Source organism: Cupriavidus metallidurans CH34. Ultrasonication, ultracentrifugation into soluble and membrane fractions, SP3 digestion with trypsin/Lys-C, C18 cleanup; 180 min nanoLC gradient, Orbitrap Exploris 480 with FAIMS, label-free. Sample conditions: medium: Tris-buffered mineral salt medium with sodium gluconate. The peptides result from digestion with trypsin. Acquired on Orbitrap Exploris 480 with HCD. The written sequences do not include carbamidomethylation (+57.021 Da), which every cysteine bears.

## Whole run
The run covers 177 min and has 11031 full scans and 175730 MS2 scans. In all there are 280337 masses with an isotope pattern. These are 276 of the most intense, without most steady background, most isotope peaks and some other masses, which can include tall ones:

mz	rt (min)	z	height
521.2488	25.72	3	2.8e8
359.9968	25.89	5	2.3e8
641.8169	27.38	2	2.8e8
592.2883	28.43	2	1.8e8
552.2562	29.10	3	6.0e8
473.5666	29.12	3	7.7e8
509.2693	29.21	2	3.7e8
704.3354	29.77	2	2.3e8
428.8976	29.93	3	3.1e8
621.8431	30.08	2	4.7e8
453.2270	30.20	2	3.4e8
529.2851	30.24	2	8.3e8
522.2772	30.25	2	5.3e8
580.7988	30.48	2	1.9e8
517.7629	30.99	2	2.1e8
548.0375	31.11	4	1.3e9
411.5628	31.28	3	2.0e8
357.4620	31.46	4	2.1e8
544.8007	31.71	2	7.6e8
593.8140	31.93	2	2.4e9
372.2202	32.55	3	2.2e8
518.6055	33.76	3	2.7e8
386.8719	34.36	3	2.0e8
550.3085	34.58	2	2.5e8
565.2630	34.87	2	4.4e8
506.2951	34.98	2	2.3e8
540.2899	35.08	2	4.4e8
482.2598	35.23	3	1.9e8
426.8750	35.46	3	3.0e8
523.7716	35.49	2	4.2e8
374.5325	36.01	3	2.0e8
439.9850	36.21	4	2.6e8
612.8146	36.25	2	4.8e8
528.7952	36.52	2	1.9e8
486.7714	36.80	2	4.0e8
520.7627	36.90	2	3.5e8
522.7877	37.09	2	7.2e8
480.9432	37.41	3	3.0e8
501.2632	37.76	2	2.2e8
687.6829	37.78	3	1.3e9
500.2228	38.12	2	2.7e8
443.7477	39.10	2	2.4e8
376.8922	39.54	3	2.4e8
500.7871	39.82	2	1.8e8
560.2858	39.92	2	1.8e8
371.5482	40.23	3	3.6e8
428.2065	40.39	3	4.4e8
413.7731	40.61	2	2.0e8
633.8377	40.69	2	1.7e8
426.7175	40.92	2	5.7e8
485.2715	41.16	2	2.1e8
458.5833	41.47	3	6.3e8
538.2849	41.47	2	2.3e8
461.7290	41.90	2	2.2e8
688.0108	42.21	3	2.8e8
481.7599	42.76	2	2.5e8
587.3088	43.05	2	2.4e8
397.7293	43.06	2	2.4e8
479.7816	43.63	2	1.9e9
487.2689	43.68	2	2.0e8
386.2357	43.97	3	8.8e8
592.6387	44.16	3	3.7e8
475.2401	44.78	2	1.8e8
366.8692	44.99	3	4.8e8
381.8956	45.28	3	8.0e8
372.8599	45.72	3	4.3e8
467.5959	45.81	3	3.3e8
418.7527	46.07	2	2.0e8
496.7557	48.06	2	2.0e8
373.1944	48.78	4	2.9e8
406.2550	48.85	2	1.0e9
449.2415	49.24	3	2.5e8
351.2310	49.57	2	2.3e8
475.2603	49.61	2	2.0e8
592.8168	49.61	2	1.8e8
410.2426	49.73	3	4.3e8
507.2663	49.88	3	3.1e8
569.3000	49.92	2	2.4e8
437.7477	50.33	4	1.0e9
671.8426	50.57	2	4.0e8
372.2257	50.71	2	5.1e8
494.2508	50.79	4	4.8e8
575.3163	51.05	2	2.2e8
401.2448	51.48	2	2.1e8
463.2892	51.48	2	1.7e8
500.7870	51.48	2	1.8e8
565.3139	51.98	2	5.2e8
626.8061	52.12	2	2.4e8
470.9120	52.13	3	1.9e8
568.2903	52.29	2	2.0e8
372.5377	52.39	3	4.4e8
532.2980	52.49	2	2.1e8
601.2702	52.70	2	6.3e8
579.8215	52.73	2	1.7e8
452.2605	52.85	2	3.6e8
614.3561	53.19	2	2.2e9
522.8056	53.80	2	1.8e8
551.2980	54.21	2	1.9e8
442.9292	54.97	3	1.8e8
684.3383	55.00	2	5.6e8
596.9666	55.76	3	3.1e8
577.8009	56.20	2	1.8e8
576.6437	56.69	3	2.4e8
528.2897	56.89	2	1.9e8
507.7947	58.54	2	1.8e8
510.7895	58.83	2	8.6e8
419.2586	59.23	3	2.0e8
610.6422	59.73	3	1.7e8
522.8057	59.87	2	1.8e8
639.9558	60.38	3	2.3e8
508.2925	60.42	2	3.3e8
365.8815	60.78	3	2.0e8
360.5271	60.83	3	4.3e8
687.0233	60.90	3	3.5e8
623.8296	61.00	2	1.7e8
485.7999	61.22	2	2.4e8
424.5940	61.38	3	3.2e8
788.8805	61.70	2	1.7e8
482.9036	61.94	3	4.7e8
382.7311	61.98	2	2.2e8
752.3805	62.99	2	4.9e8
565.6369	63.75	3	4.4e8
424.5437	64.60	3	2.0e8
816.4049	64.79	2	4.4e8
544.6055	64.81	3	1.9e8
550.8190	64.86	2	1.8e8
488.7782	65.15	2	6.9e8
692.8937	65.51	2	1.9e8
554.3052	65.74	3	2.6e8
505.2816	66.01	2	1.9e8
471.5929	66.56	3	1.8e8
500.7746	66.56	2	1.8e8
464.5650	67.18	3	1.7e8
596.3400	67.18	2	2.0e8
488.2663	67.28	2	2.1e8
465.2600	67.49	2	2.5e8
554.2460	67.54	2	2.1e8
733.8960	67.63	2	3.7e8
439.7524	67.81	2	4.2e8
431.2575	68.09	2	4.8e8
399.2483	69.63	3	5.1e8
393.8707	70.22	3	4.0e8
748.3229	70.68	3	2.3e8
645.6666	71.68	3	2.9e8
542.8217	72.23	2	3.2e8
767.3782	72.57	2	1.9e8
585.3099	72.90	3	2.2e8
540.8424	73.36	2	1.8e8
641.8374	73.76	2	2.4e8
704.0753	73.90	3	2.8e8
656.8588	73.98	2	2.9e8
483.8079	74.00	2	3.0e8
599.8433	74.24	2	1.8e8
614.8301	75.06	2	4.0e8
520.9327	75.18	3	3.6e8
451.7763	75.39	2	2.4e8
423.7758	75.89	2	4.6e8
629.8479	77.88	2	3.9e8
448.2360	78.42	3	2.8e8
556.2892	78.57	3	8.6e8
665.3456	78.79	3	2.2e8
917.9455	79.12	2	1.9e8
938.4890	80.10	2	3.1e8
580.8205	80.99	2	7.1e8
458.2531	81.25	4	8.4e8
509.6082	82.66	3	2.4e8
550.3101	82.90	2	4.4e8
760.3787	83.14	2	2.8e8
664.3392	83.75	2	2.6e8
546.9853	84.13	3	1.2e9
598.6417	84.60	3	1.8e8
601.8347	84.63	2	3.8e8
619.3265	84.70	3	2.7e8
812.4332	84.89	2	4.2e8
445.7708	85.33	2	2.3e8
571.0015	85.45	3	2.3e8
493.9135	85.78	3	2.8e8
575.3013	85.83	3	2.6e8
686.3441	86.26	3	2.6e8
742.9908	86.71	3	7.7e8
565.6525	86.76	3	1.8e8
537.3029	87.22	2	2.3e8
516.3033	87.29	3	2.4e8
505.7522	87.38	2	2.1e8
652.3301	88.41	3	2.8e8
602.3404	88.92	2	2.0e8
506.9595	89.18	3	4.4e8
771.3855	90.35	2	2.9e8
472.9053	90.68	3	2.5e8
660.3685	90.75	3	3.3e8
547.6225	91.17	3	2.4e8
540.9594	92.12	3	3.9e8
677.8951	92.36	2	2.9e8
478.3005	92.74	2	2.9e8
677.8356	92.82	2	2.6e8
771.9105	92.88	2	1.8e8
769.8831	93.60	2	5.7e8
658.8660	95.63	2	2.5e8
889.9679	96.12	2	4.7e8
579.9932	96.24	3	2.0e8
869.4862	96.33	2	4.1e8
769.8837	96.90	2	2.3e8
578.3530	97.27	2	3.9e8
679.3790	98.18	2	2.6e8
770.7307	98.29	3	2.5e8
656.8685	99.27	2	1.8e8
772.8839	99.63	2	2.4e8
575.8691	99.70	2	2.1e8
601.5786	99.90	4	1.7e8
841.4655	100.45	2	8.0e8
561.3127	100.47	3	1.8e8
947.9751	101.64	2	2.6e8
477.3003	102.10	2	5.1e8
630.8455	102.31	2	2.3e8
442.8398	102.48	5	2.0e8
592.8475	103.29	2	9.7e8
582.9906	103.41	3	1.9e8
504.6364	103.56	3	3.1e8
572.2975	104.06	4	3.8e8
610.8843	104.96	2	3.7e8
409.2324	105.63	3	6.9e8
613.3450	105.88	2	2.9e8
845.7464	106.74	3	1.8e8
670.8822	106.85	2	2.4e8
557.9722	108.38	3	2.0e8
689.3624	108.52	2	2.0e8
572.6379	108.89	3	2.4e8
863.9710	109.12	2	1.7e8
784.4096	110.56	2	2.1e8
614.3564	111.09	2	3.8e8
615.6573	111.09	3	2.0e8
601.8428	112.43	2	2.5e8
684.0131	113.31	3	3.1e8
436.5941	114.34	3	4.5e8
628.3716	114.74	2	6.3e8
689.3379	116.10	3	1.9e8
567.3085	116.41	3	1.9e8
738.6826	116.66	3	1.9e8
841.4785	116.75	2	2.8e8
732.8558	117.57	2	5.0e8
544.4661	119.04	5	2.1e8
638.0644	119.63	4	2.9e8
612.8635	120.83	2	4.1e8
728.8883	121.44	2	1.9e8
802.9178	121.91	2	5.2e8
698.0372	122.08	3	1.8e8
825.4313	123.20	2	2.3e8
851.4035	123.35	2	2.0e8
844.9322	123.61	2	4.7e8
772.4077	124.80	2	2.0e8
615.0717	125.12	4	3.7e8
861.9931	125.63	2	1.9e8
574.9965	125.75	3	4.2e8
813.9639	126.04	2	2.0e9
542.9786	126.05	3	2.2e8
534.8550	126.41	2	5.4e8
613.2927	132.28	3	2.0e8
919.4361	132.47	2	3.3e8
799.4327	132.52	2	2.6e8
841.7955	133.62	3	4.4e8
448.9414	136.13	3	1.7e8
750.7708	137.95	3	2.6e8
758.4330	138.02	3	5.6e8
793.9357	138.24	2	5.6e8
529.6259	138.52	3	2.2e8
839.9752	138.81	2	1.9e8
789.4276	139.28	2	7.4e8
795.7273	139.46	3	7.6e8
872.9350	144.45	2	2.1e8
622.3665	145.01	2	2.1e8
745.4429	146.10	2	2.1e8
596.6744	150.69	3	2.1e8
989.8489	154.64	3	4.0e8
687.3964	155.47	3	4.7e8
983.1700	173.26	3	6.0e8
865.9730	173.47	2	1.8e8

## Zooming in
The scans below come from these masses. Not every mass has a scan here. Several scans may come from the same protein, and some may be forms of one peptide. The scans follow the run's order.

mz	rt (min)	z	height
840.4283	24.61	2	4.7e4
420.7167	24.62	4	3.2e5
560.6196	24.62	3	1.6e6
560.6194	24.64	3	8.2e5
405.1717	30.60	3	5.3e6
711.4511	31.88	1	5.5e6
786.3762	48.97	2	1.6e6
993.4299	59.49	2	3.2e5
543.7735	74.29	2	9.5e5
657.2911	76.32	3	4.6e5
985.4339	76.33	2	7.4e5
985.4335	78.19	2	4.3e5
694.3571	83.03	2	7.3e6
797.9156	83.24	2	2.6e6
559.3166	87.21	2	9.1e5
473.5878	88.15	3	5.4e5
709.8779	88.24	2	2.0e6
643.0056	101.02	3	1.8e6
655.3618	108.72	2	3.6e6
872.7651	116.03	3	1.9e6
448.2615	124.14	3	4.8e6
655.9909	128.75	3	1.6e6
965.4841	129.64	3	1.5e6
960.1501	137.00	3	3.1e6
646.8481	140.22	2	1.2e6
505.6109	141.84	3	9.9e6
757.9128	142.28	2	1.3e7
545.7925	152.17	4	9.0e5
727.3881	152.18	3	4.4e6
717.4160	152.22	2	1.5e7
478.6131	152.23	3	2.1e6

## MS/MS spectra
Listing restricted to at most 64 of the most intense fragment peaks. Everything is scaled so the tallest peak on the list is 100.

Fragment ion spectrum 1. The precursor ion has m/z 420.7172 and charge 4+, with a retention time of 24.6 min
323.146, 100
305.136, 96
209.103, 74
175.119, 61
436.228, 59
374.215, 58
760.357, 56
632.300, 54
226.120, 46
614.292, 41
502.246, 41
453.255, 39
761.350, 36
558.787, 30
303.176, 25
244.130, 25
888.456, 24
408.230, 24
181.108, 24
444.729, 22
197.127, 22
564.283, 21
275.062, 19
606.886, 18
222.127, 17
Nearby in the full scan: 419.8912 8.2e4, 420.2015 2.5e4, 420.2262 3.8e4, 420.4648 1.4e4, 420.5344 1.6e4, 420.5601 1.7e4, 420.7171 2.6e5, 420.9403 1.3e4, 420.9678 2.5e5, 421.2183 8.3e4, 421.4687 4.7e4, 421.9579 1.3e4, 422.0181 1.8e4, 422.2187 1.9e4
Identified fragments: y1 +R 175.119; y2 +Q 303.176; y3 +A 374.215; y5 +EE 632.300; y6 +Q 760.357; y7 +K 888.456; y7++ 444.729; y8++ +D 502.246; y9++ +L 558.787; b2 +HA 209.103; b3 +N 323.146; b4 +L 436.228; b5 +Q 564.283; y5-H2O 614.292; b3-H2O 305.136; a2 181.108; DK internal 244.130
Top hit: HANLQLDKQEEAQR
Posterior probability: 99%

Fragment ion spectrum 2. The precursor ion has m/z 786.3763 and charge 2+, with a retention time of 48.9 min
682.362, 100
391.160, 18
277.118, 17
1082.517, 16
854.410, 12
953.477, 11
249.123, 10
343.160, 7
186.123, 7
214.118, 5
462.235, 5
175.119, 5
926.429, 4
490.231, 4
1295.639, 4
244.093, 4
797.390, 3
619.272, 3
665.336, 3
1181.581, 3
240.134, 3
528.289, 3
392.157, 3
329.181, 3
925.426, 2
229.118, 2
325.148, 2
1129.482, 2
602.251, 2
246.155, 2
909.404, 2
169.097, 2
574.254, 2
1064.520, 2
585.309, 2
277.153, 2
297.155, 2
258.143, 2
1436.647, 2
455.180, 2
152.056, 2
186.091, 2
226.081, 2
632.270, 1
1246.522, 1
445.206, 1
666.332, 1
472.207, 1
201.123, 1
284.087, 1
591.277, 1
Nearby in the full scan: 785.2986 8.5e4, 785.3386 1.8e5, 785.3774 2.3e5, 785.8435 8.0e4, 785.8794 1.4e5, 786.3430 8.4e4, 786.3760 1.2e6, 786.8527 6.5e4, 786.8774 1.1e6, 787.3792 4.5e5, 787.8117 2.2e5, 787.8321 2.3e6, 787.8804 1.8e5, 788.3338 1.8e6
Identified fragments: y1 +R 175.119; y2 +A 246.155; y5 +PGQ 528.289; y6 +G 585.309; y7 +P 682.362; y8 +D 797.390; y9 +G 854.410; y10 +V 953.477; y11 +E 1082.517; y12 +V 1181.581; y13 +N 1295.639; b2 +FE 277.118; b3 +N 391.160; b4 +V 490.231; b5 +E 619.272; y7-NH3 665.336; y11-H2O 1064.520; a2 249.123; a4 462.235; a5 591.277; NV-CO internal 186.123; VE-CO internal 201.123; NV internal 214.118; EN-H2O internal 226.081; VE internal 229.118; EN internal 244.093; ENV-H2O internal 325.148; ENV internal 343.160
Top hit: FENVEVGDPGPGQAR
Posterior probability: 99%

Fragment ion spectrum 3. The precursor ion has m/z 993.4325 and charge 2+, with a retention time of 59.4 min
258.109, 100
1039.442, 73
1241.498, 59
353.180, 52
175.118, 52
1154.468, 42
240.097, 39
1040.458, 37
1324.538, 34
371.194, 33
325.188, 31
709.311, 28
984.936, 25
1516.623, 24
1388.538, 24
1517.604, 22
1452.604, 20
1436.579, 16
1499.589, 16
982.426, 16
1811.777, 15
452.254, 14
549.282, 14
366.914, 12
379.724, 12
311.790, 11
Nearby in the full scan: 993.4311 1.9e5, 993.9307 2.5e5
Identified fragments: y1 +R 175.118; y4 +CTI 549.282; y5 +C 709.311; y7 +CI 982.426; y8 +G 1039.442; y9 +N[Deamidated] 1154.468; y10 +S 1241.498; y11 +M[Oxidation] 1388.538; y12 +Q 1516.623; b2 +EQ 258.109; b3 +I 371.194; b15 1811.777; y11-CH4SO 1324.538; y12-CH4SO 1452.604; y12-NH3 1499.589; b2-H2O 240.097; b3-H2O 353.180; b4-H2O 452.254; precursor-NH3++ 984.936
Top hit: EQIVQM[Oxidation]SN[Deamidated]GCICCTIR
Posterior probability: 99%

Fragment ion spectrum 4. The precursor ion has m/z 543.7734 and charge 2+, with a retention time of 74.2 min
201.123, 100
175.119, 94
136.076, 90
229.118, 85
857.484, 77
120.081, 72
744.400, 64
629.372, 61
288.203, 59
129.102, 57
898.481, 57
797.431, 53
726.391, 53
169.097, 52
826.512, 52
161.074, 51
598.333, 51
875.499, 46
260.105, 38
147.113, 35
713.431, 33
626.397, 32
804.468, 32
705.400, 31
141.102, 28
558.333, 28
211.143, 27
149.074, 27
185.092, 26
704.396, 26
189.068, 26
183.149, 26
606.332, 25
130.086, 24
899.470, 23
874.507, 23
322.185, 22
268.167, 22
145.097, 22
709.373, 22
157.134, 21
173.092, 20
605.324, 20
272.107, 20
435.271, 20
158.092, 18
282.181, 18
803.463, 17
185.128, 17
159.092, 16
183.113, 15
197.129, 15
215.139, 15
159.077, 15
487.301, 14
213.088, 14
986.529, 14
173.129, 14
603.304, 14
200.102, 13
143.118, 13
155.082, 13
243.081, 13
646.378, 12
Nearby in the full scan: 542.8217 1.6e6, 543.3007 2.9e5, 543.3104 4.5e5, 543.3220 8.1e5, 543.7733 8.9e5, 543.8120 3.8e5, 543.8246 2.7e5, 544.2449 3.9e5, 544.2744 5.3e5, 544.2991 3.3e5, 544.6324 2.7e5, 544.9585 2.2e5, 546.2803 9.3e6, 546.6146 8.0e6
Identified fragments: y1 +R 175.119; y2 +F 322.185; y3 +L 435.271; y4 +Y 598.333; y5 +Q 726.391; y6 +A 797.431; y7 +T 898.481; b2 +GM 189.068; y1-NH3 158.092; y5-NH3 709.373; b3-H2O 272.107; a2 161.074; F immonium 120.081; Y immonium 136.076
Top hit: GMTAQYLFR
Posterior probability: 99%
Looks chimeric with: LPAVVTTDLR/2 at m/z 542.82, with b2 211.143; b3 282.181; y2 288.203; y5 605.324; y6 704.396; y7 803.463

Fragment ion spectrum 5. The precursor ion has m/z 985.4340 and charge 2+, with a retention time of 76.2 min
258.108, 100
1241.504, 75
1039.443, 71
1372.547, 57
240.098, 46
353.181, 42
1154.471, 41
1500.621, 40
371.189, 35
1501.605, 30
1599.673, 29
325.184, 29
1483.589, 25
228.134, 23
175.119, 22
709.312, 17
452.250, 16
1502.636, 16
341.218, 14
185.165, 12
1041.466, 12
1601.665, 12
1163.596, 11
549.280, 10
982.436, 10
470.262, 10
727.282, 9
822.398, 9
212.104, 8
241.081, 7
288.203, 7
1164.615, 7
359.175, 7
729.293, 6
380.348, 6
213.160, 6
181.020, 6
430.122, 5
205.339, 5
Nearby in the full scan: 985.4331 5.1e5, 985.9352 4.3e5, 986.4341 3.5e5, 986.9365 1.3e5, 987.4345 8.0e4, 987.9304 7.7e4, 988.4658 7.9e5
Relative to scan 3, this peptide measures about 16.00 Da lighter. The peaks in common include that scan's b3, y1, y4, y5, y7, y8, y9 and y10. Moved by the same mass: scan 3's y11 to 1372.547.
Identified fragments: y1 +R 175.119; y2 +I 288.203; y4 +CT 549.280; y5 +C 709.312; y6 +I 822.398; y7 +C 982.436; y8 +G 1039.443; y9 +N[Deamidated] 1154.471; y10 +S 1241.504; y11 +M 1372.547; y13 +VQ 1599.673; b2 +EQ 258.108; b3 +I 371.189; b4 +V 470.262; y12-NH3 1483.589; b2-H2O 240.098; b2-NH3 241.081; b3-H2O 353.181; b4-H2O 452.250; IV-CO internal 185.165; IV internal 213.160; VQ internal 228.134; QIV internal 341.218; VQM internal 359.175
Top hit: EQIVQMSN[Deamidated]GCICCTIR
Posterior probability: 99%

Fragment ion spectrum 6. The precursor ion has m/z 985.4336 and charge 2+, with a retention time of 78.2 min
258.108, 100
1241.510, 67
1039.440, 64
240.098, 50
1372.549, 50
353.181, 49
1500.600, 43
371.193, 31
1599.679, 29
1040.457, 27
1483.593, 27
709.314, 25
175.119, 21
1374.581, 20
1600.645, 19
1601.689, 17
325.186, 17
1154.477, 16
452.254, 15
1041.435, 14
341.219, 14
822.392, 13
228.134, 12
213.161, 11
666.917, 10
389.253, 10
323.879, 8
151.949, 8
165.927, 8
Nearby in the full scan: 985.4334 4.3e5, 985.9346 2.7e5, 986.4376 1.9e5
Same precursor as scan 5, but 2 min later. The peaks in common include that scan's y1, y5, y6, y8, y9, y10, y11 and y13.
Identified fragments: y1 +R 175.119; y3 +TI 389.253; y5 +CC 709.314; y6 +I 822.392; y8 +GC 1039.440; y9 +N[Deamidated] 1154.477; y10 +S 1241.510; y11 +M 1372.549; y12 +Q 1500.600; y13 +V 1599.679; b2 +EQ 258.108; b3 +I 371.193; y12-NH3 1483.593; b2-H2O 240.098; b3-H2O 353.181; b4-H2O 452.254; IV internal 213.161; VQ internal 228.134; QIV internal 341.219
Top hit: EQIVQMSN[Deamidated]GCICCTIR
Posterior probability: 99%

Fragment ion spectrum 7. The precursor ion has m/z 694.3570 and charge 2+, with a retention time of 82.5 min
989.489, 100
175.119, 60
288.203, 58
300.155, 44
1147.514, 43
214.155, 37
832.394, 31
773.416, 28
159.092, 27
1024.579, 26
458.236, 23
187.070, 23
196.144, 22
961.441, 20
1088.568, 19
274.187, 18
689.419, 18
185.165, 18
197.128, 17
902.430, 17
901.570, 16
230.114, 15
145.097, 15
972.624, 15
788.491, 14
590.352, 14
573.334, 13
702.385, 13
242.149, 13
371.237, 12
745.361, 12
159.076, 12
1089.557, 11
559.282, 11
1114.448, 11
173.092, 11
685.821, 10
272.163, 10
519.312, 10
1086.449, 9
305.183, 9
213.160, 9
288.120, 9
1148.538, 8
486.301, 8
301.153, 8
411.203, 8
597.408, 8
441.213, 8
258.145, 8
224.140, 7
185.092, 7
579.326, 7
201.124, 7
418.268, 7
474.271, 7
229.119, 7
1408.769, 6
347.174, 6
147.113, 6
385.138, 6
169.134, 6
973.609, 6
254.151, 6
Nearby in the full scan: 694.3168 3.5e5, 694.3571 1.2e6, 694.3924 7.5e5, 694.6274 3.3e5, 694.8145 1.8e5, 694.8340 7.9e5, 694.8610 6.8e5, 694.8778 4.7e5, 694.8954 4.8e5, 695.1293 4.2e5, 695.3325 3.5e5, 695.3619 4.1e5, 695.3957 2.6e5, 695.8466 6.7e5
Identified fragments: y1 +R 175.119; y2 +L 288.203; y4 +AD 474.271; y5 +V 573.334; y6 +E 702.385; y7 +A 773.416; y9 +SE 989.489; y10 +V 1088.568; b2 +AD 187.070; b3 +L 300.155; a2 159.076; a3 272.163
Top hit: ADLVSEAEVADLR
Posterior probability: 99%
Looks chimeric with: GETQALVVATLGTK/2 at m/z 694.39, with y1 147.113; b3 288.120; y3 305.183; y4 418.268; y5 519.312; y6 590.352; y7 689.419; y8 788.491; y9 901.570

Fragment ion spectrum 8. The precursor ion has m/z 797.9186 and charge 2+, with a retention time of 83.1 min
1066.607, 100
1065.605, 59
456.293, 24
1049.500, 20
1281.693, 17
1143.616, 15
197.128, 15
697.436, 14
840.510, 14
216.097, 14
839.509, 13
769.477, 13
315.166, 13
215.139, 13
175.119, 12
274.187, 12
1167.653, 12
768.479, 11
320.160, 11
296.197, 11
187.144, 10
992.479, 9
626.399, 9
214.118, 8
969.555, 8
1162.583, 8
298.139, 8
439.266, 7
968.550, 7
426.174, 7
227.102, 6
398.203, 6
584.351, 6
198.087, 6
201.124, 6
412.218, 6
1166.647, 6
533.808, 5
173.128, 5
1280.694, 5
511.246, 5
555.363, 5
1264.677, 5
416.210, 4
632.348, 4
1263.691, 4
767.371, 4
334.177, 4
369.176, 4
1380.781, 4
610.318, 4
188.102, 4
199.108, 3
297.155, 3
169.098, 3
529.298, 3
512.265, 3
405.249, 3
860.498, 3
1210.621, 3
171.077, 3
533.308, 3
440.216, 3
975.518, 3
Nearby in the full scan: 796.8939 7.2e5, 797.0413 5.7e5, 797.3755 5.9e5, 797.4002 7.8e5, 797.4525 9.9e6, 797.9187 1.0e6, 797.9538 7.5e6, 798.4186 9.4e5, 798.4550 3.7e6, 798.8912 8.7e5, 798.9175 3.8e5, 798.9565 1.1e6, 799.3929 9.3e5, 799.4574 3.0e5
Identified fragments: y1 +R 175.119; y2 +V 274.187; y7 767.371; y9 +PQ 992.479; y10 +G 1049.500; y11 +L 1162.583; b3 +VGY 320.160
Top hit: VGYLLGPQGAYSDVR
Posterior probability: 90%
Looks chimeric with: ITVNTPEAAAAVPAIR/2 at m/z 797.45, with b2 215.139; y4 456.293; b5 529.298; y5 555.363; y6 626.399; y7 697.436; y9 839.509; y10 968.550; y11 1065.605; y12 1166.647; y13 1280.694

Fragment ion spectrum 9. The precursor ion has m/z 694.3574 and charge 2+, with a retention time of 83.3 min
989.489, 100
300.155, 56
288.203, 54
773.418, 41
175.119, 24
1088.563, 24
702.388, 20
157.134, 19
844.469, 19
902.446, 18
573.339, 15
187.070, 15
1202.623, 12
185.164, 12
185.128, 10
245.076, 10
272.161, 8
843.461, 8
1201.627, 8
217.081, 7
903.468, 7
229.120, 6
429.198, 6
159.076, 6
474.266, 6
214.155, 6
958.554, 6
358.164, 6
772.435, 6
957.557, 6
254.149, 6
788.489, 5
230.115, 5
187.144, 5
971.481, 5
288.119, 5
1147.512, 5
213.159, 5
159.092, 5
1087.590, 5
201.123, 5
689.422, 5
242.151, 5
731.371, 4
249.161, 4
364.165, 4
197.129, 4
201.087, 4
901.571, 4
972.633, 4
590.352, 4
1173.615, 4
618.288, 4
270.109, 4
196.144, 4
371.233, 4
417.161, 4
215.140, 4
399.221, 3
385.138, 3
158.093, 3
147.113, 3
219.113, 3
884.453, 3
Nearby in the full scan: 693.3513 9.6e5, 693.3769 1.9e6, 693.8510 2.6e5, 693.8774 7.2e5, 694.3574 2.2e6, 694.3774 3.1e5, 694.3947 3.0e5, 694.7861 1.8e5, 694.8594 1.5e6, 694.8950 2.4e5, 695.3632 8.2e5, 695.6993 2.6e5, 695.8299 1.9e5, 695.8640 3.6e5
Same precursor as scan 7. Shared peaks include that scan's y1, y2, y4, y5, y6, y7, y9 and y10.
Identified fragments: y1 +R 175.119; y2 +L 288.203; y4 +AD 474.266; y5 +V 573.339; y6 +E 702.388; y7 +A 773.418; y8 +E 902.446; y9 +S 989.489; y10 +V 1088.563; y11 +L 1201.627; b2 +AD 187.070; b3 +L 300.155; b4 +V 399.221; y1-NH3 158.093; y8-H2O 884.453; y9-H2O 971.481; a2 159.076; a3 272.161; LV-CO internal 185.164; EA internal 201.087; DL-CO internal 201.123; LV internal 213.159; SE internal 217.081; DL internal 229.120; SEAE internal 417.161; EAEV internal 429.198
Top hit: ADLVSEAEVADLR
Posterior probability: 99%
Looks chimeric with: GETQALVVATLGTK/2 at m/z 694.39, with y1 147.113; b3 288.119; y6 590.352; y7 689.422; y8 788.489; y9 901.571

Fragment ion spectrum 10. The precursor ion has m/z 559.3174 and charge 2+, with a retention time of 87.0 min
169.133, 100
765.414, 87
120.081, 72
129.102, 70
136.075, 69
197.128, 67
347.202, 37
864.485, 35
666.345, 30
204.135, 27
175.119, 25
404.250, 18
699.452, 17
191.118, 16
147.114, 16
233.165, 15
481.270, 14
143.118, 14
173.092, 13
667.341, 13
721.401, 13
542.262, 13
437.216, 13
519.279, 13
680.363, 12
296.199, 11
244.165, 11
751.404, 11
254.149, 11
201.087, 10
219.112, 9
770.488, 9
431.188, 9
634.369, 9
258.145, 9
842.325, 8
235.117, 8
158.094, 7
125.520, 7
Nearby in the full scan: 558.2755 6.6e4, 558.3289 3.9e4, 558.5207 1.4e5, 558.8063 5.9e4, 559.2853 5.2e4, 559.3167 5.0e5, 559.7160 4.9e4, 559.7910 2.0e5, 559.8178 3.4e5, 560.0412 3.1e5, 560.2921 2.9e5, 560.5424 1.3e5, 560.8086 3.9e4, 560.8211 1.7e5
Identified fragments: y1 +K 147.114; y2 +G 204.135; y4 +SI 404.250; y5 +D 519.279; y6 +F 666.345; y7 +V 765.414; y8 +V 864.485; y9++ +P 481.270; b3 +GVP 254.149; a2 129.102; VP-CO internal 169.133; VP internal 197.128; SIG internal 258.145; VPV internal 296.199; F immonium 120.081
Top hit: GVPVVFDSIGK
Posterior probability: 99%

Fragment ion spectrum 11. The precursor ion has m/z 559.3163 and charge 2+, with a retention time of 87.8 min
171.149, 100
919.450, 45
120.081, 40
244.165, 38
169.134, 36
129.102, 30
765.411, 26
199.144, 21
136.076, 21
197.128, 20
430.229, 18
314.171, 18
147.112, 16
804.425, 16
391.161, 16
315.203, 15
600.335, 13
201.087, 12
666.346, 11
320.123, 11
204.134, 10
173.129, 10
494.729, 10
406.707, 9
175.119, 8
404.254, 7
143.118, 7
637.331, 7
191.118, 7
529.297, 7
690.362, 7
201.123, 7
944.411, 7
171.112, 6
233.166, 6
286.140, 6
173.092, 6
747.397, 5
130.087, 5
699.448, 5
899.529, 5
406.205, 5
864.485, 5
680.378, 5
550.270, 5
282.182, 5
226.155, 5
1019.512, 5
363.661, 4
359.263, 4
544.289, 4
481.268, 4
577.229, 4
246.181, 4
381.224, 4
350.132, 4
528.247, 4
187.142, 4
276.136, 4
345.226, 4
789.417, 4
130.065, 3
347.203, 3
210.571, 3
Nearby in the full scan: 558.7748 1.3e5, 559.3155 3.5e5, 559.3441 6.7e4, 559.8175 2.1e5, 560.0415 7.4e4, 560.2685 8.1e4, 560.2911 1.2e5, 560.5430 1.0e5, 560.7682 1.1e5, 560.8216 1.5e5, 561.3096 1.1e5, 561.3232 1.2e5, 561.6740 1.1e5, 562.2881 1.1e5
The same precursor as scan 10. Recurring here: scan 10's y1, y2, y4, y6, y7, y8 and y9++.
Identified fragments: y1 +K 147.112; y2 +G 204.134; y4 +SI 404.254; y6 +FD 666.346; y7 +V 765.411; y8 +V 864.485; y9++ +P 481.268; y1-NH3 130.087; y7-H2O 747.397; a2 129.102; a3 226.155; FDS internal 350.132; F immonium 120.081
Top hit: GVPVVFDSIGK
Posterior probability: 99%

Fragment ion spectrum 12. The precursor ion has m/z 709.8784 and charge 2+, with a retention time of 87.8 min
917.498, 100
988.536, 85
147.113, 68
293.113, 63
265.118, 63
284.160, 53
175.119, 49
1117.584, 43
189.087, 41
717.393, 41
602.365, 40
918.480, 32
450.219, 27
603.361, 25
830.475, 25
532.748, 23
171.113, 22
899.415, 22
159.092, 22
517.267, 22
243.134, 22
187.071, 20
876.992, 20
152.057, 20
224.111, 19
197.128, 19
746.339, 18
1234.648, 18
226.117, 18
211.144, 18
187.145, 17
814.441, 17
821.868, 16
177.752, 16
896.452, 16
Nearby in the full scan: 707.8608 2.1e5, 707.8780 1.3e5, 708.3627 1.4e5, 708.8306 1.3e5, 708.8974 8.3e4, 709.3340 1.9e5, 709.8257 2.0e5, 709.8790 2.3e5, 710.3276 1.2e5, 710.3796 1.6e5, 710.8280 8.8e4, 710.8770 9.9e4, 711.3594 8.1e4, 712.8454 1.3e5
Identified fragments: y1 +R 175.119; y5 602.365; y6 +D 717.393; y7 +L 830.475; y8 +S 917.498; y9 +A 988.536; y10 +E 1117.584; b2 +ST 189.087; b3-H2O 284.160; LE internal 243.134
Top hit: STLEASLDSLQVR
Posterior probability: 99%

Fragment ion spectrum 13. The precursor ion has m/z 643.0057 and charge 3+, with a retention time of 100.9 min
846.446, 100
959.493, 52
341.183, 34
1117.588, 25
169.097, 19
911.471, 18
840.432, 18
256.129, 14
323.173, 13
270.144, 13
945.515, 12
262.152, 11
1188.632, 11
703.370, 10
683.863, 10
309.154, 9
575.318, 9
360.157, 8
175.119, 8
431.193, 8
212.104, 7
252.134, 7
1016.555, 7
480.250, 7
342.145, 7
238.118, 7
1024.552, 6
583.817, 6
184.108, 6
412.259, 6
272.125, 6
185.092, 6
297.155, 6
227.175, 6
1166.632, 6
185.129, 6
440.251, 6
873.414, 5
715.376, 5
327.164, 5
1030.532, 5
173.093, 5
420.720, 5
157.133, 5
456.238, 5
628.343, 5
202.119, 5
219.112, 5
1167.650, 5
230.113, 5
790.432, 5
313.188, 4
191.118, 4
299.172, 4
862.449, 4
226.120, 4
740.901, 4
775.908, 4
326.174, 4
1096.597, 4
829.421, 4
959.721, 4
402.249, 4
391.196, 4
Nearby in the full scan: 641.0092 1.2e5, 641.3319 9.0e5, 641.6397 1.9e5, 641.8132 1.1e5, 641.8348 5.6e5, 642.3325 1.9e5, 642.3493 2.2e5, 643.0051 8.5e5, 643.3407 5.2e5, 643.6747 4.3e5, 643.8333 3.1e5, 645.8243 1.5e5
Identified fragments: y1 +R 175.119; y2 +S 262.152; y3 +E 391.196; y5 +AL 575.318; y6 +Q 703.370; y7 +H 840.432; y7++ 420.720; y8 +A 911.471; y8++ 456.238; y9 +L 1024.552; y11 +AA 1166.632; y11++ 583.817; y13++ +AE 683.863; y15++ +AL 775.908; b2 +QT 230.113; b2-H2O 212.104; b3-NH3 360.157; b4-NH3 431.193; a2 202.119; AEA internal 272.125; QAL internal 313.188
Top hit: QTFALAEAALAHQALESR
Posterior probability: 99%

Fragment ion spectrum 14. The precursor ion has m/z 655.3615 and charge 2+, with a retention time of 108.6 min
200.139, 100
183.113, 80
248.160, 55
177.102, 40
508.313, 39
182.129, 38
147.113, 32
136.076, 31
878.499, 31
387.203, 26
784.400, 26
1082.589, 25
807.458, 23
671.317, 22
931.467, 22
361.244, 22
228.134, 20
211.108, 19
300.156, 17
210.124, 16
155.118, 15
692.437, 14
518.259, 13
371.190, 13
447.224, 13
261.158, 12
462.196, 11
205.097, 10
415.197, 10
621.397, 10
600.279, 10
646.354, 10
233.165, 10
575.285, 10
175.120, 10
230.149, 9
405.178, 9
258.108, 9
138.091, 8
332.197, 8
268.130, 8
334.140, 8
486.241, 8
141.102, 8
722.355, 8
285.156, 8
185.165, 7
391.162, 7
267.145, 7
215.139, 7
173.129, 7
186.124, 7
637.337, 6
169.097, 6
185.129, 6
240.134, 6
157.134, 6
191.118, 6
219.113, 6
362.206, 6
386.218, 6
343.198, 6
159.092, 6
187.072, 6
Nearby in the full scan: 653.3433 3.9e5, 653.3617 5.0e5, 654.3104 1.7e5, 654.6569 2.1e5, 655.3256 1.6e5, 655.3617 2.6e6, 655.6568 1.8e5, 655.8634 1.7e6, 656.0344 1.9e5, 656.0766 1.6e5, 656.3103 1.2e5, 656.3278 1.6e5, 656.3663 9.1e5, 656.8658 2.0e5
Identified fragments: y1 +K 147.113; y2 +T 248.160; y3 +I 361.244; y4 +F 508.313; y5 +I 621.397; y6 +A 692.437; y7 +D 807.458; y8 +A 878.499; y10 +GF 1082.589; b2 +QV 228.134; b3 +G 285.156; y2-H2O 230.149; b2-H2O 210.124; b2-NH3 211.108; b3-H2O 267.145; b3-NH3 268.130; b4-NH3 415.197; b6-H2O 600.279; b7-H2O 671.317; b8-H2O 784.400; b9-H2O 931.467; a2 200.139; precursor-H2O++ 646.354; AI-CO internal 157.134; GF-CO internal 177.102; AI internal 185.129; AD internal 187.072; FA-CO internal 191.118; GF internal 205.097; IT internal 215.139; FA internal 219.113; IF-CO internal 233.165; ADA internal 258.108; IF internal 261.158; DAI internal 300.156; AIF internal 332.197; FAD internal 334.140; FIT internal 362.206; ADAI internal 371.190; GFAD internal 391.162; FADA internal 405.178; DAIF internal 447.224
Top hit: QVGFADAIFITK
Posterior probability: 99%

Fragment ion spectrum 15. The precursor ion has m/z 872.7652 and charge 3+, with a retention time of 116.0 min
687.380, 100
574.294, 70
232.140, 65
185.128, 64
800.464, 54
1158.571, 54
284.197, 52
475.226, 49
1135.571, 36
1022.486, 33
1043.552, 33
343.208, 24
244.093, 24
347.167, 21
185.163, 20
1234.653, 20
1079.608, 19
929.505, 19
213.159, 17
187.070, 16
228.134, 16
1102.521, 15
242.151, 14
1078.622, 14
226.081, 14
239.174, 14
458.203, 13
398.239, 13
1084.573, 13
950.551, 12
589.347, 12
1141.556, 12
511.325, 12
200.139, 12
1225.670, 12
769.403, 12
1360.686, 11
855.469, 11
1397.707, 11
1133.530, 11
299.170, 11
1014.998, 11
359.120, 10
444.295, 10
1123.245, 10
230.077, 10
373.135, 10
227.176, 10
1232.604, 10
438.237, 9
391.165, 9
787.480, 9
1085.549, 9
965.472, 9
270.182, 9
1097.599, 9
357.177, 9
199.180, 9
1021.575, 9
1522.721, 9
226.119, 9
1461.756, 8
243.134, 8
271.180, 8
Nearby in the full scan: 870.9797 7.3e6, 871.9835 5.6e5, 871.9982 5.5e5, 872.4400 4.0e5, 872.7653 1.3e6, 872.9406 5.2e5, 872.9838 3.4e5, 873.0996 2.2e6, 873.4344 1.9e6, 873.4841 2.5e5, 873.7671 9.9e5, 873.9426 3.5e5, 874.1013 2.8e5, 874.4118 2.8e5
Identified fragments: y2 +GR 232.140; y3 +D 347.167; y4 +Q 475.226; y5 +V 574.294; y6 +L 687.380; y7 +I 800.464; y8 +E 929.505; y9 +N 1043.552; y10 +D 1158.571; b2 +IA 185.128; b3 +V 284.197; b7 769.403; y4-NH3 458.203; y10-NH3 1141.556; VI-CO internal 185.163; GE internal 187.070; IL-CO internal 199.180; NI-CO internal 200.139; VI internal 213.159; EN-H2O internal 226.081; IL internal 227.176; NI internal 228.134; DN internal 230.077; IE internal 243.134; EN internal 244.093; IEN internal 357.177; DNE internal 359.120; ENE internal 373.135
Top hit: IAVIENEFGEENIDNEILVQDGR
Posterior probability: 99%

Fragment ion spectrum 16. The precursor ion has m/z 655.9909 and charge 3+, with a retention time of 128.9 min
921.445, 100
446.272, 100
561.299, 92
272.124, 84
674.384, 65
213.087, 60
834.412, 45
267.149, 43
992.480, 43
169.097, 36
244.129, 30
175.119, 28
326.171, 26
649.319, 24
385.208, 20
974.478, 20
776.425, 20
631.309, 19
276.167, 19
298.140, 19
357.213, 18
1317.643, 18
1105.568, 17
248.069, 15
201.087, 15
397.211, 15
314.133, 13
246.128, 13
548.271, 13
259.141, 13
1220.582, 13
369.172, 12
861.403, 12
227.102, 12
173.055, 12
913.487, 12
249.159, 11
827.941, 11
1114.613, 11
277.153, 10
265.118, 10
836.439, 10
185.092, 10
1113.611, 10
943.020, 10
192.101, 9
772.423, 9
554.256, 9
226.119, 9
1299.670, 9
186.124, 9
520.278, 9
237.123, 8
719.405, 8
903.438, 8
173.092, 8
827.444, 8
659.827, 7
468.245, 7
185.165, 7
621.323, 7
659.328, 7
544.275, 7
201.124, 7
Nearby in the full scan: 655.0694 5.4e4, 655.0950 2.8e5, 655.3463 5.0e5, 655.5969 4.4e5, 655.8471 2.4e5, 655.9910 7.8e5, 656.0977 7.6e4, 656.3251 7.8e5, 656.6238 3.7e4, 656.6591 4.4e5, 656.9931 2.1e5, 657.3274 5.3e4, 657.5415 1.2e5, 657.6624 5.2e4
Identified fragments: none
Top hit: none found

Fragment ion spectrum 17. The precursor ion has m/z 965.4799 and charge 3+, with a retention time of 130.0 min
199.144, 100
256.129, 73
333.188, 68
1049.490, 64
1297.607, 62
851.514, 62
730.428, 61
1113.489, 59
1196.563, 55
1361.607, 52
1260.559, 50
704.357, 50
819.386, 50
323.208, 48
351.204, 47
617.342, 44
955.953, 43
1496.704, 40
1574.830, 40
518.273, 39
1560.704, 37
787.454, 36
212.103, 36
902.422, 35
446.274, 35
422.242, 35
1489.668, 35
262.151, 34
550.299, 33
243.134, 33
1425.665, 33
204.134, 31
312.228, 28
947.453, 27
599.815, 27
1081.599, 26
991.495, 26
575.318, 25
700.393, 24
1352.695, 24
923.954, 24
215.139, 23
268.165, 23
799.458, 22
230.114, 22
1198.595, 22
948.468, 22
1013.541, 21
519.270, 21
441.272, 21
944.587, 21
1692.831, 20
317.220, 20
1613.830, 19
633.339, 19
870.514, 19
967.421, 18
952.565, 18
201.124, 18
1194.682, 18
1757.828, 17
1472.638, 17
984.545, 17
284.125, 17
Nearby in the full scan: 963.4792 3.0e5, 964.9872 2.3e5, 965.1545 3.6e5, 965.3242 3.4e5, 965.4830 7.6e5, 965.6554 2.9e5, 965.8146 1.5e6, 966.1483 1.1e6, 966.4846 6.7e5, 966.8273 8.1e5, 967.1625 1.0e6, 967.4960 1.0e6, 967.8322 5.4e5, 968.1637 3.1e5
Identified fragments: y2 +SR 262.151; y3 +A 333.188; y4 +I 446.274; y5 +E 575.318; y6 +E 704.357; y7 +D 819.386; y9 +FM[Oxidation] 1113.489; y10 +F 1260.559; y11 +T 1361.607; y12 +Q 1489.668; y13 +A 1560.704; y17++ 955.953; b2 +VV 199.144; b3 +I 312.228; b4 +E 441.272; b7 +TTG 700.393; b8 +V 799.458; b10 +AN 984.545; b11 +P 1081.599; y8-CH4SO 902.422; y9-CH4SO 1049.490; y10-CH4SO 1196.563; y11-CH4SO 1297.607; y12-CH4SO 1425.665; y12-NH3 1472.638; y13-CH4SO 1496.704; y15-CH4SO 1692.831; y17-CH4SO++ 923.954; PVA internal 268.165; PGPV internal 351.204; PGPVA internal 422.242; PGPVAQ internal 550.299
Top hit: VVIETTGVANPGPVAQTFFM[Oxidation]DEEIASR
Posterior probability: 99%

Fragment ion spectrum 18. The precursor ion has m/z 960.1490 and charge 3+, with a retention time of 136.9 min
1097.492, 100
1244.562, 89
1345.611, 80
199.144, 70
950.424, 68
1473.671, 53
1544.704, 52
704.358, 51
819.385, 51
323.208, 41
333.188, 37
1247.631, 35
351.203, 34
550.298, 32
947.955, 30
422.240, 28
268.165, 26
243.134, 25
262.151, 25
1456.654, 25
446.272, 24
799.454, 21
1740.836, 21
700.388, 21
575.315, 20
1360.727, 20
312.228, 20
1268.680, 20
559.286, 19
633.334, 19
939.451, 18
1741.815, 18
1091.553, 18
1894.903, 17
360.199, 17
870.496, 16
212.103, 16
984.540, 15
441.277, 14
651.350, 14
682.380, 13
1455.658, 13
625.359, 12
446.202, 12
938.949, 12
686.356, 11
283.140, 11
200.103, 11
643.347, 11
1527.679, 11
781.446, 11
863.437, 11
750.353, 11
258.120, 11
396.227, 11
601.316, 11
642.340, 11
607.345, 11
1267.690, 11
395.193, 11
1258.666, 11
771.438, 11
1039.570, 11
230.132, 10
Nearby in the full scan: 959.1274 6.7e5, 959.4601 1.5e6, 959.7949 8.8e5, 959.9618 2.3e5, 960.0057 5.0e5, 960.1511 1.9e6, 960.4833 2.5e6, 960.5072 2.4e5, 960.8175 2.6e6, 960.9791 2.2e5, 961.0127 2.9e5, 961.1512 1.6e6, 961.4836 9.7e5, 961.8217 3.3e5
Compared with scan 17, this peptide measures about 15.99 Da lighter. Recurring here: scan 17's b8, b10, y2, y3, y4, y5, y6 and y7. Shifted by that mass: scan 17's y9 to 1097.492, y10 to 1244.562, y11 to 1345.611, y12 to 1473.671, y13 to 1544.704.
Identified fragments: y2 +SR 262.151; y3 +A 333.188; y4 +I 446.272; y5 +E 575.315; y6 +E 704.358; y7 +D 819.385; y8 +M 950.424; y9 +F 1097.492; y10 +F 1244.562; y11 +T 1345.611; y12 +Q 1473.671; y13 +A 1544.704; y15 +PV 1740.836; y17 +PG 1894.903; y17++ 947.955; b2 +VV 199.144; b3 +I 312.228; b7 700.388; b8 +V 799.454; b9 +A 870.496; b10 +N 984.540; y12-H2O 1455.658; y12-NH3 1456.654; y13-NH3 1527.679; y17-H2O++ 938.949; b6-H2O 625.359; b7-H2O 682.380; b8-H2O 781.446; AQ internal 200.103; NP internal 212.103; IE internal 243.134; PVA internal 268.165; ANP internal 283.140; PGPV internal 351.203; PVAQ internal 396.227; PGPVA internal 422.240; PGPVAQ internal 550.298; y17-H2O++ isotope 939.451
Top hit: VVIETTGVANPGPVAQTFFMDEEIASR
Posterior probability: 99%

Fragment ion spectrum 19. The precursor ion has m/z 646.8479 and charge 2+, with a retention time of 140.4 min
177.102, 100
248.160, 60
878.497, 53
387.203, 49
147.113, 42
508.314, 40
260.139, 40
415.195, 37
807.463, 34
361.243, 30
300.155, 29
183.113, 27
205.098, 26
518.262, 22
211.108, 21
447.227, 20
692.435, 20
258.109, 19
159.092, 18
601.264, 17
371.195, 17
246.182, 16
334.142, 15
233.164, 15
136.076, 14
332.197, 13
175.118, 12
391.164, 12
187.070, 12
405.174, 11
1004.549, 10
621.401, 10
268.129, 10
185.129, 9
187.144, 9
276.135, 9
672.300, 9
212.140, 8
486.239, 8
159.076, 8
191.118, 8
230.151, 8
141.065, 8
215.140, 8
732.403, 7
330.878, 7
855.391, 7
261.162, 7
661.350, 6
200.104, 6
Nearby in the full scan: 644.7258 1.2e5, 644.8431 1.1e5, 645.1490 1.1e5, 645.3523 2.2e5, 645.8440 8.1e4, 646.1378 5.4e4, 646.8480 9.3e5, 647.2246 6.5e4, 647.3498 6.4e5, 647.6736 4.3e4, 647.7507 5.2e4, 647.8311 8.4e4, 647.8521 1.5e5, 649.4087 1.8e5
Against scan 14, the neutral mass is about 17.03 Da lighter. The peaks in common include scan 14's y1, y2, y3, y4, y5, y6, y7 and y8. Shifted by that mass: scan 14's b2 to 211.108, b3 to 268.129.
Identified fragments: y1 +K 147.113; y2 +T 248.160; y3 +I 361.243; y4 +F 508.314; y5 +I 621.401; y6 +A 692.435; y7 +D 807.463; y8 +A 878.497; b2 +[Gln->pyro-Glu]-QV 211.108; b3 +G 268.129; b4 +F 415.195; b5 +A 486.239; b6 +D 601.264; b7 +A 672.300; y2-H2O 230.151; a2 183.113; a4 387.203; AD-CO internal 159.076; GF-CO internal 177.102; AI internal 185.129; AD internal 187.070; IT-CO internal 187.144; GF internal 205.098; IT internal 215.140; IF-CO internal 233.164; ADA internal 258.109; IF internal 261.162; GFA internal 276.135; DAI internal 300.155; AIF internal 332.197; FAD internal 334.142; ADAI internal 371.195; GFAD internal 391.164; DAIF internal 447.227
Top hit: [Gln->pyro-Glu]-QVGFADAIFITK
Posterior probability: 99%

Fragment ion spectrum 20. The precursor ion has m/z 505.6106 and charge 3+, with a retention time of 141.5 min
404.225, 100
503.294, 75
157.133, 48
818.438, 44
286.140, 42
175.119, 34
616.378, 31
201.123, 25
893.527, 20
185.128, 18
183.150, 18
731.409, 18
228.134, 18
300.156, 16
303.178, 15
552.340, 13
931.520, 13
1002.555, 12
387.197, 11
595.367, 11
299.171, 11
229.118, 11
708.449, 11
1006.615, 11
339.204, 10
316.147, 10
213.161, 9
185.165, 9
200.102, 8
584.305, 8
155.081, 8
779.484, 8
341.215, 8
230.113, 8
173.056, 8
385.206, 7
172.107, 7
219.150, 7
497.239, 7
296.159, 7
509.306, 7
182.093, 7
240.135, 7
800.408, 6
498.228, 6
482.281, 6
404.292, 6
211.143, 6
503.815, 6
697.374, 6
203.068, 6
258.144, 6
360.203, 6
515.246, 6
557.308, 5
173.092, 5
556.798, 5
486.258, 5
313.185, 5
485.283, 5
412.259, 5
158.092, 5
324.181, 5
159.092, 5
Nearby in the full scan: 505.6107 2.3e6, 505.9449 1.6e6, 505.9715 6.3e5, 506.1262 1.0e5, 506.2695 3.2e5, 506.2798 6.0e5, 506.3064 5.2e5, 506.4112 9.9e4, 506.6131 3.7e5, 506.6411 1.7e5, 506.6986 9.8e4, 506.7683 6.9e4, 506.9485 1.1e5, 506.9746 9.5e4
Identified fragments: y1 +R 175.119; y2 +Q 303.178; y3 +T 404.225; y4 +V 503.294; y5 +L 616.378; y6 +D 731.409; y7 +S 818.438; y8 +L 931.520; y9 +A 1002.555; b2 +GD 173.056; b3 +L 286.140; b4 +V 385.206; b6 +QA 584.305; y1-NH3 158.092; y3-NH3 387.197; y4-H2O 485.283; a3 258.144; QA-CO internal 172.107; LV-CO internal 185.165; QA internal 200.102; LS internal 201.123; SD internal 203.068; LV internal 213.161; VQ internal 228.134; DL internal 229.118; TQ internal 230.113; VQA internal 299.171; QAL internal 313.185
Top hit: GDLVQALSDLVTQR
Posterior probability: 99%
Looks chimeric with: AIDLPLNALLHGLR/3 at m/z 505.97, with b2 185.128; b3 300.156; y4 482.281; y5 595.367; y6 708.449; y7 779.484; y8 893.527; y9 1006.615

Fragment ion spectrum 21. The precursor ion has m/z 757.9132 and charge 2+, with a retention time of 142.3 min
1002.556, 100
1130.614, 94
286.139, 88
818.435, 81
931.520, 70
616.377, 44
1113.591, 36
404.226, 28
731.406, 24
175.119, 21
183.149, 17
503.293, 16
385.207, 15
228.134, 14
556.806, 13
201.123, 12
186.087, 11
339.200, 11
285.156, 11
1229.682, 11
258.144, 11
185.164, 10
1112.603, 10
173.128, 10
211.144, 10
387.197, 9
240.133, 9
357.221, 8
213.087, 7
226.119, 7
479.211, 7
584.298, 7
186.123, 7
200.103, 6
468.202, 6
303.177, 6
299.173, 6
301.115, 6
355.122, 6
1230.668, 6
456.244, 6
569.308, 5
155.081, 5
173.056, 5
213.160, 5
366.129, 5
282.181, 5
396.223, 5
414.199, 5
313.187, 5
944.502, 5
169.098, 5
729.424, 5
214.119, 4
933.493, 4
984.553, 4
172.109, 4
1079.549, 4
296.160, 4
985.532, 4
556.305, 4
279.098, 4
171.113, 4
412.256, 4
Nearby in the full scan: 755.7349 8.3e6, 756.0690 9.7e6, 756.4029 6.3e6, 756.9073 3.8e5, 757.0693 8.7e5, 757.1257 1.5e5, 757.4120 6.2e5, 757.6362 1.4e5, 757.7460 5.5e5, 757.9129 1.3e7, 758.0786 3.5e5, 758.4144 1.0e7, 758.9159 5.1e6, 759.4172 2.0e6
Same neutral mass as scan 20, in a different charge state. Shared peaks include that scan's y2, y3, y4, y5, y6, y7, y8 and y9.
Identified fragments: y1 +R 175.119; y2 +Q 303.177; y3 +T 404.226; y4 +V 503.293; y5 +L 616.377; y6 +D 731.406; y7 +S 818.435; y8 +L 931.520; y9 +A 1002.556; y10 +Q 1130.614; y11 +V 1229.682; b2 +GD 173.056; b3 +L 286.139; b4 +V 385.207; b6 +QA 584.298; y3-NH3 387.197; y9-H2O 984.553; y9-NH3 985.532; y10-H2O 1112.603; y10-NH3 1113.591; y10-H2O++ 556.806; a3 258.144; a6 556.305; QA-CO internal 172.109; LS-CO internal 173.128; LV-CO internal 185.164; QA internal 200.103; LS internal 201.123; LV internal 213.160; VQ internal 228.134; VQA internal 299.173; QAL internal 313.187; LVQA internal 412.256; DLVQ internal 456.244
Top hit: GDLVQALSDLVTQR
Posterior probability: 99%

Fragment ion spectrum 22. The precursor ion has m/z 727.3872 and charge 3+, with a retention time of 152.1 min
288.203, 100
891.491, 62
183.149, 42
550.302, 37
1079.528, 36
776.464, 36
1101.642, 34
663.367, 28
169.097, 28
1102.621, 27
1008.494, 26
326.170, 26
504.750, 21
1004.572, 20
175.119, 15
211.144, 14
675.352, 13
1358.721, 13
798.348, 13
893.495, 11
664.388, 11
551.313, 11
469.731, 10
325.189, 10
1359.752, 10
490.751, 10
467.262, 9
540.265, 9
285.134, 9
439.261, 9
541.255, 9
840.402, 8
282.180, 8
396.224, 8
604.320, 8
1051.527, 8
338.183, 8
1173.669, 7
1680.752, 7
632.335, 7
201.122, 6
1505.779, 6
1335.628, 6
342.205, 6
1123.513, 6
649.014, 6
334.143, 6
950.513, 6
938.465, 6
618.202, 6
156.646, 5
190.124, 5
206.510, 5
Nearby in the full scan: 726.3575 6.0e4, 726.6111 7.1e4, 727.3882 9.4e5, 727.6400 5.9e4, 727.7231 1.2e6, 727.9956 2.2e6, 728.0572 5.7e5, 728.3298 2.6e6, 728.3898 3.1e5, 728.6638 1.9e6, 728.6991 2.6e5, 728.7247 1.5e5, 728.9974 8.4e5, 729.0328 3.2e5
Identified fragments: y1 +R 175.119; y2 +L 288.203; y4 +FD 550.302; y6 +LI 776.464; y7 +D 891.491; y8 +I 1004.572; y9 +P 1101.642; y9++ 551.313; y12 +GEA 1358.721; y13 +F 1505.779; b2 +AP 169.097; b3 +I 282.180; b4 +N 396.224; b5 +A 467.262; b7 +AH 675.352; b7++ 338.183; b10 +FGE 1008.494; b10++ 504.750; b11 +A 1079.528; b11++ 540.265; b18-NH3++ 938.465; a11 1051.527; PI-CO internal 183.149; PI internal 211.144; HF internal 285.134; PIN internal 325.189; PID internal 326.170; PINAAH internal 604.320
Top hit: APINAAHFGEAPIDLIFDLR
Posterior probability: 99%

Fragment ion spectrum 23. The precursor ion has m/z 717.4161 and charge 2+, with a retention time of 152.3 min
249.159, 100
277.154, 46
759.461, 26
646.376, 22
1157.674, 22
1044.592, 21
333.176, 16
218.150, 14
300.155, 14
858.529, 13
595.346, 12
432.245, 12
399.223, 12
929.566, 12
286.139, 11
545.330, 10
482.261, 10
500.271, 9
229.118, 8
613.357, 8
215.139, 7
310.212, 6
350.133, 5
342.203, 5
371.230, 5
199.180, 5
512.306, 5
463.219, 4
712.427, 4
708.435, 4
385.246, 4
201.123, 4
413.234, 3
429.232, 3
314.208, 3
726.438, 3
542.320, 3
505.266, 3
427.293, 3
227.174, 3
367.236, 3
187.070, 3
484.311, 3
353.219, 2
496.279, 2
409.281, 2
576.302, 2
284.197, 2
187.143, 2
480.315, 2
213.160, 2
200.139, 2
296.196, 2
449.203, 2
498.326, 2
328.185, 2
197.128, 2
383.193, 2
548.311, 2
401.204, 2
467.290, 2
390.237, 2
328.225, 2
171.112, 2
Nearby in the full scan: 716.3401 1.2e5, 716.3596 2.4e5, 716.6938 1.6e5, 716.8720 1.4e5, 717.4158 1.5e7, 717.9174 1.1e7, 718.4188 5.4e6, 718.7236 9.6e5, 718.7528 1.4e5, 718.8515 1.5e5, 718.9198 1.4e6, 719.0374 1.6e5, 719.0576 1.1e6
Identified fragments: y2 +AK 218.150; y3 +D 333.176; y4 +V 432.245; y5 +L 545.330; y6 +T 646.376; y7 +I 759.461; y8 +V 858.529; y9 +A 929.566; y10 +D 1044.592; y11 +L 1157.674; b2 +YL 277.154; b3 +L 390.237; b4 +D 505.266; b5 +A 576.302; y2-H2O 200.139; y2-NH3 201.123; y7-H2O++ 371.230; a2 249.159; a5 548.311; AV internal 171.112; DA internal 187.070; IT-CO internal 187.143; IT-H2O internal 197.128; LL-CO internal 199.180; VI internal 213.160; IT internal 215.139; LL internal 227.174; LD internal 229.118; AVI internal 284.197; DAV internal 286.139; VIT-H2O internal 296.196; LDA internal 300.155; ITL-H2O internal 310.212; VIT internal 314.208; LVD internal 328.185; ITL internal 328.225; LLD internal 342.203; AVIT internal 385.246; LDAV internal 399.223; VITL internal 427.293; TLVD internal 429.232
Top hit: YLLDAVITLVDAK
Posterior probability: 99%

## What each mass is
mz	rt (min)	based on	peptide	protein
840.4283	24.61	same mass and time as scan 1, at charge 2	HANLQLDKQEEAQR	yjiA
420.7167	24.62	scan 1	HANLQLDKQEEAQR	yjiA
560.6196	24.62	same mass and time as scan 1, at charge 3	HANLQLDKQEEAQR	yjiA
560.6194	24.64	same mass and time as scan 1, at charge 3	HANLQLDKQEEAQR	yjiA
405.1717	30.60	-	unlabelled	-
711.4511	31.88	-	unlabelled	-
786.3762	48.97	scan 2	FENVEVGDPGPGQAR	qor
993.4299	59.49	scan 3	EQIVQM[Oxidation]SN[Deamidated]GCICCTIR	yjiA
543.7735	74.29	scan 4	GMTAQYLFR	qor
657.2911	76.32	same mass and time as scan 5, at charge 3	EQIVQMSN[Deamidated]GCICCTIR	yjiA
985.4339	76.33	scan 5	EQIVQMSN[Deamidated]GCICCTIR	yjiA
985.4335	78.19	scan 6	EQIVQMSN[Deamidated]GCICCTIR	yjiA
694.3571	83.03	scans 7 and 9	ADLVSEAEVADLR	yjiA
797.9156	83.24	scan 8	VGYLLGPQGAYSDVR	qor
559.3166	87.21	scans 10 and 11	GVPVVFDSIGK	qor
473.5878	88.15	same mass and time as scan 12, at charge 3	STLEASLDSLQVR	qor
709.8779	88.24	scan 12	STLEASLDSLQVR	qor
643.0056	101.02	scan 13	QTFALAEAALAHQALESR	qor
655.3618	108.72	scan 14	QVGFADAIFITK	yjiA
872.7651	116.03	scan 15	IAVIENEFGEENIDNEILVQDGR	yjiA
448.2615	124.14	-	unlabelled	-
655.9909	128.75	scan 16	unlabelled	-
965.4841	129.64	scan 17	VVIETTGVANPGPVAQTFFM[Oxidation]DEEIASR	yjiA
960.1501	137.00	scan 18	VVIETTGVANPGPVAQTFFMDEEIASR	yjiA
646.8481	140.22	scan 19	[Gln->pyro-Glu]-QVGFADAIFITK	yjiA
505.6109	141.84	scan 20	GDLVQALSDLVTQR	yjiA
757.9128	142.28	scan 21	GDLVQALSDLVTQR	yjiA
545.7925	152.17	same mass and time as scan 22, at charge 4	APINAAHFGEAPIDLIFDLR	yjiA
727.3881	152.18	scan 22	APINAAHFGEAPIDLIFDLR	yjiA
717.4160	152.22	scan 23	YLLDAVITLVDAK	yjiA
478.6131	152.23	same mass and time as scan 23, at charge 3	YLLDAVITLVDAK	yjiA

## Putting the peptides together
- Scans 1, 3, 5, 6, 7, 9, 14, 15, 17, 18, 19, 20, 21, 22 and 23: 9 peptides of Cobalamin synthesis protein, P47K (Putative GTPase) (yjiA, Q1LS63). These scans cover residues 34-86, 96-174 and 184-203 of its 363 residues.
- Scans 2, 4, 8, 10, 11, 12 and 13: 6 peptides of Quinone oxidoreductase, NADPH-dependent (qor, Q1LED6). These scans cover residues 107-121, 173-187, 213-221, 297-320 and 385-402 of its 412 residues.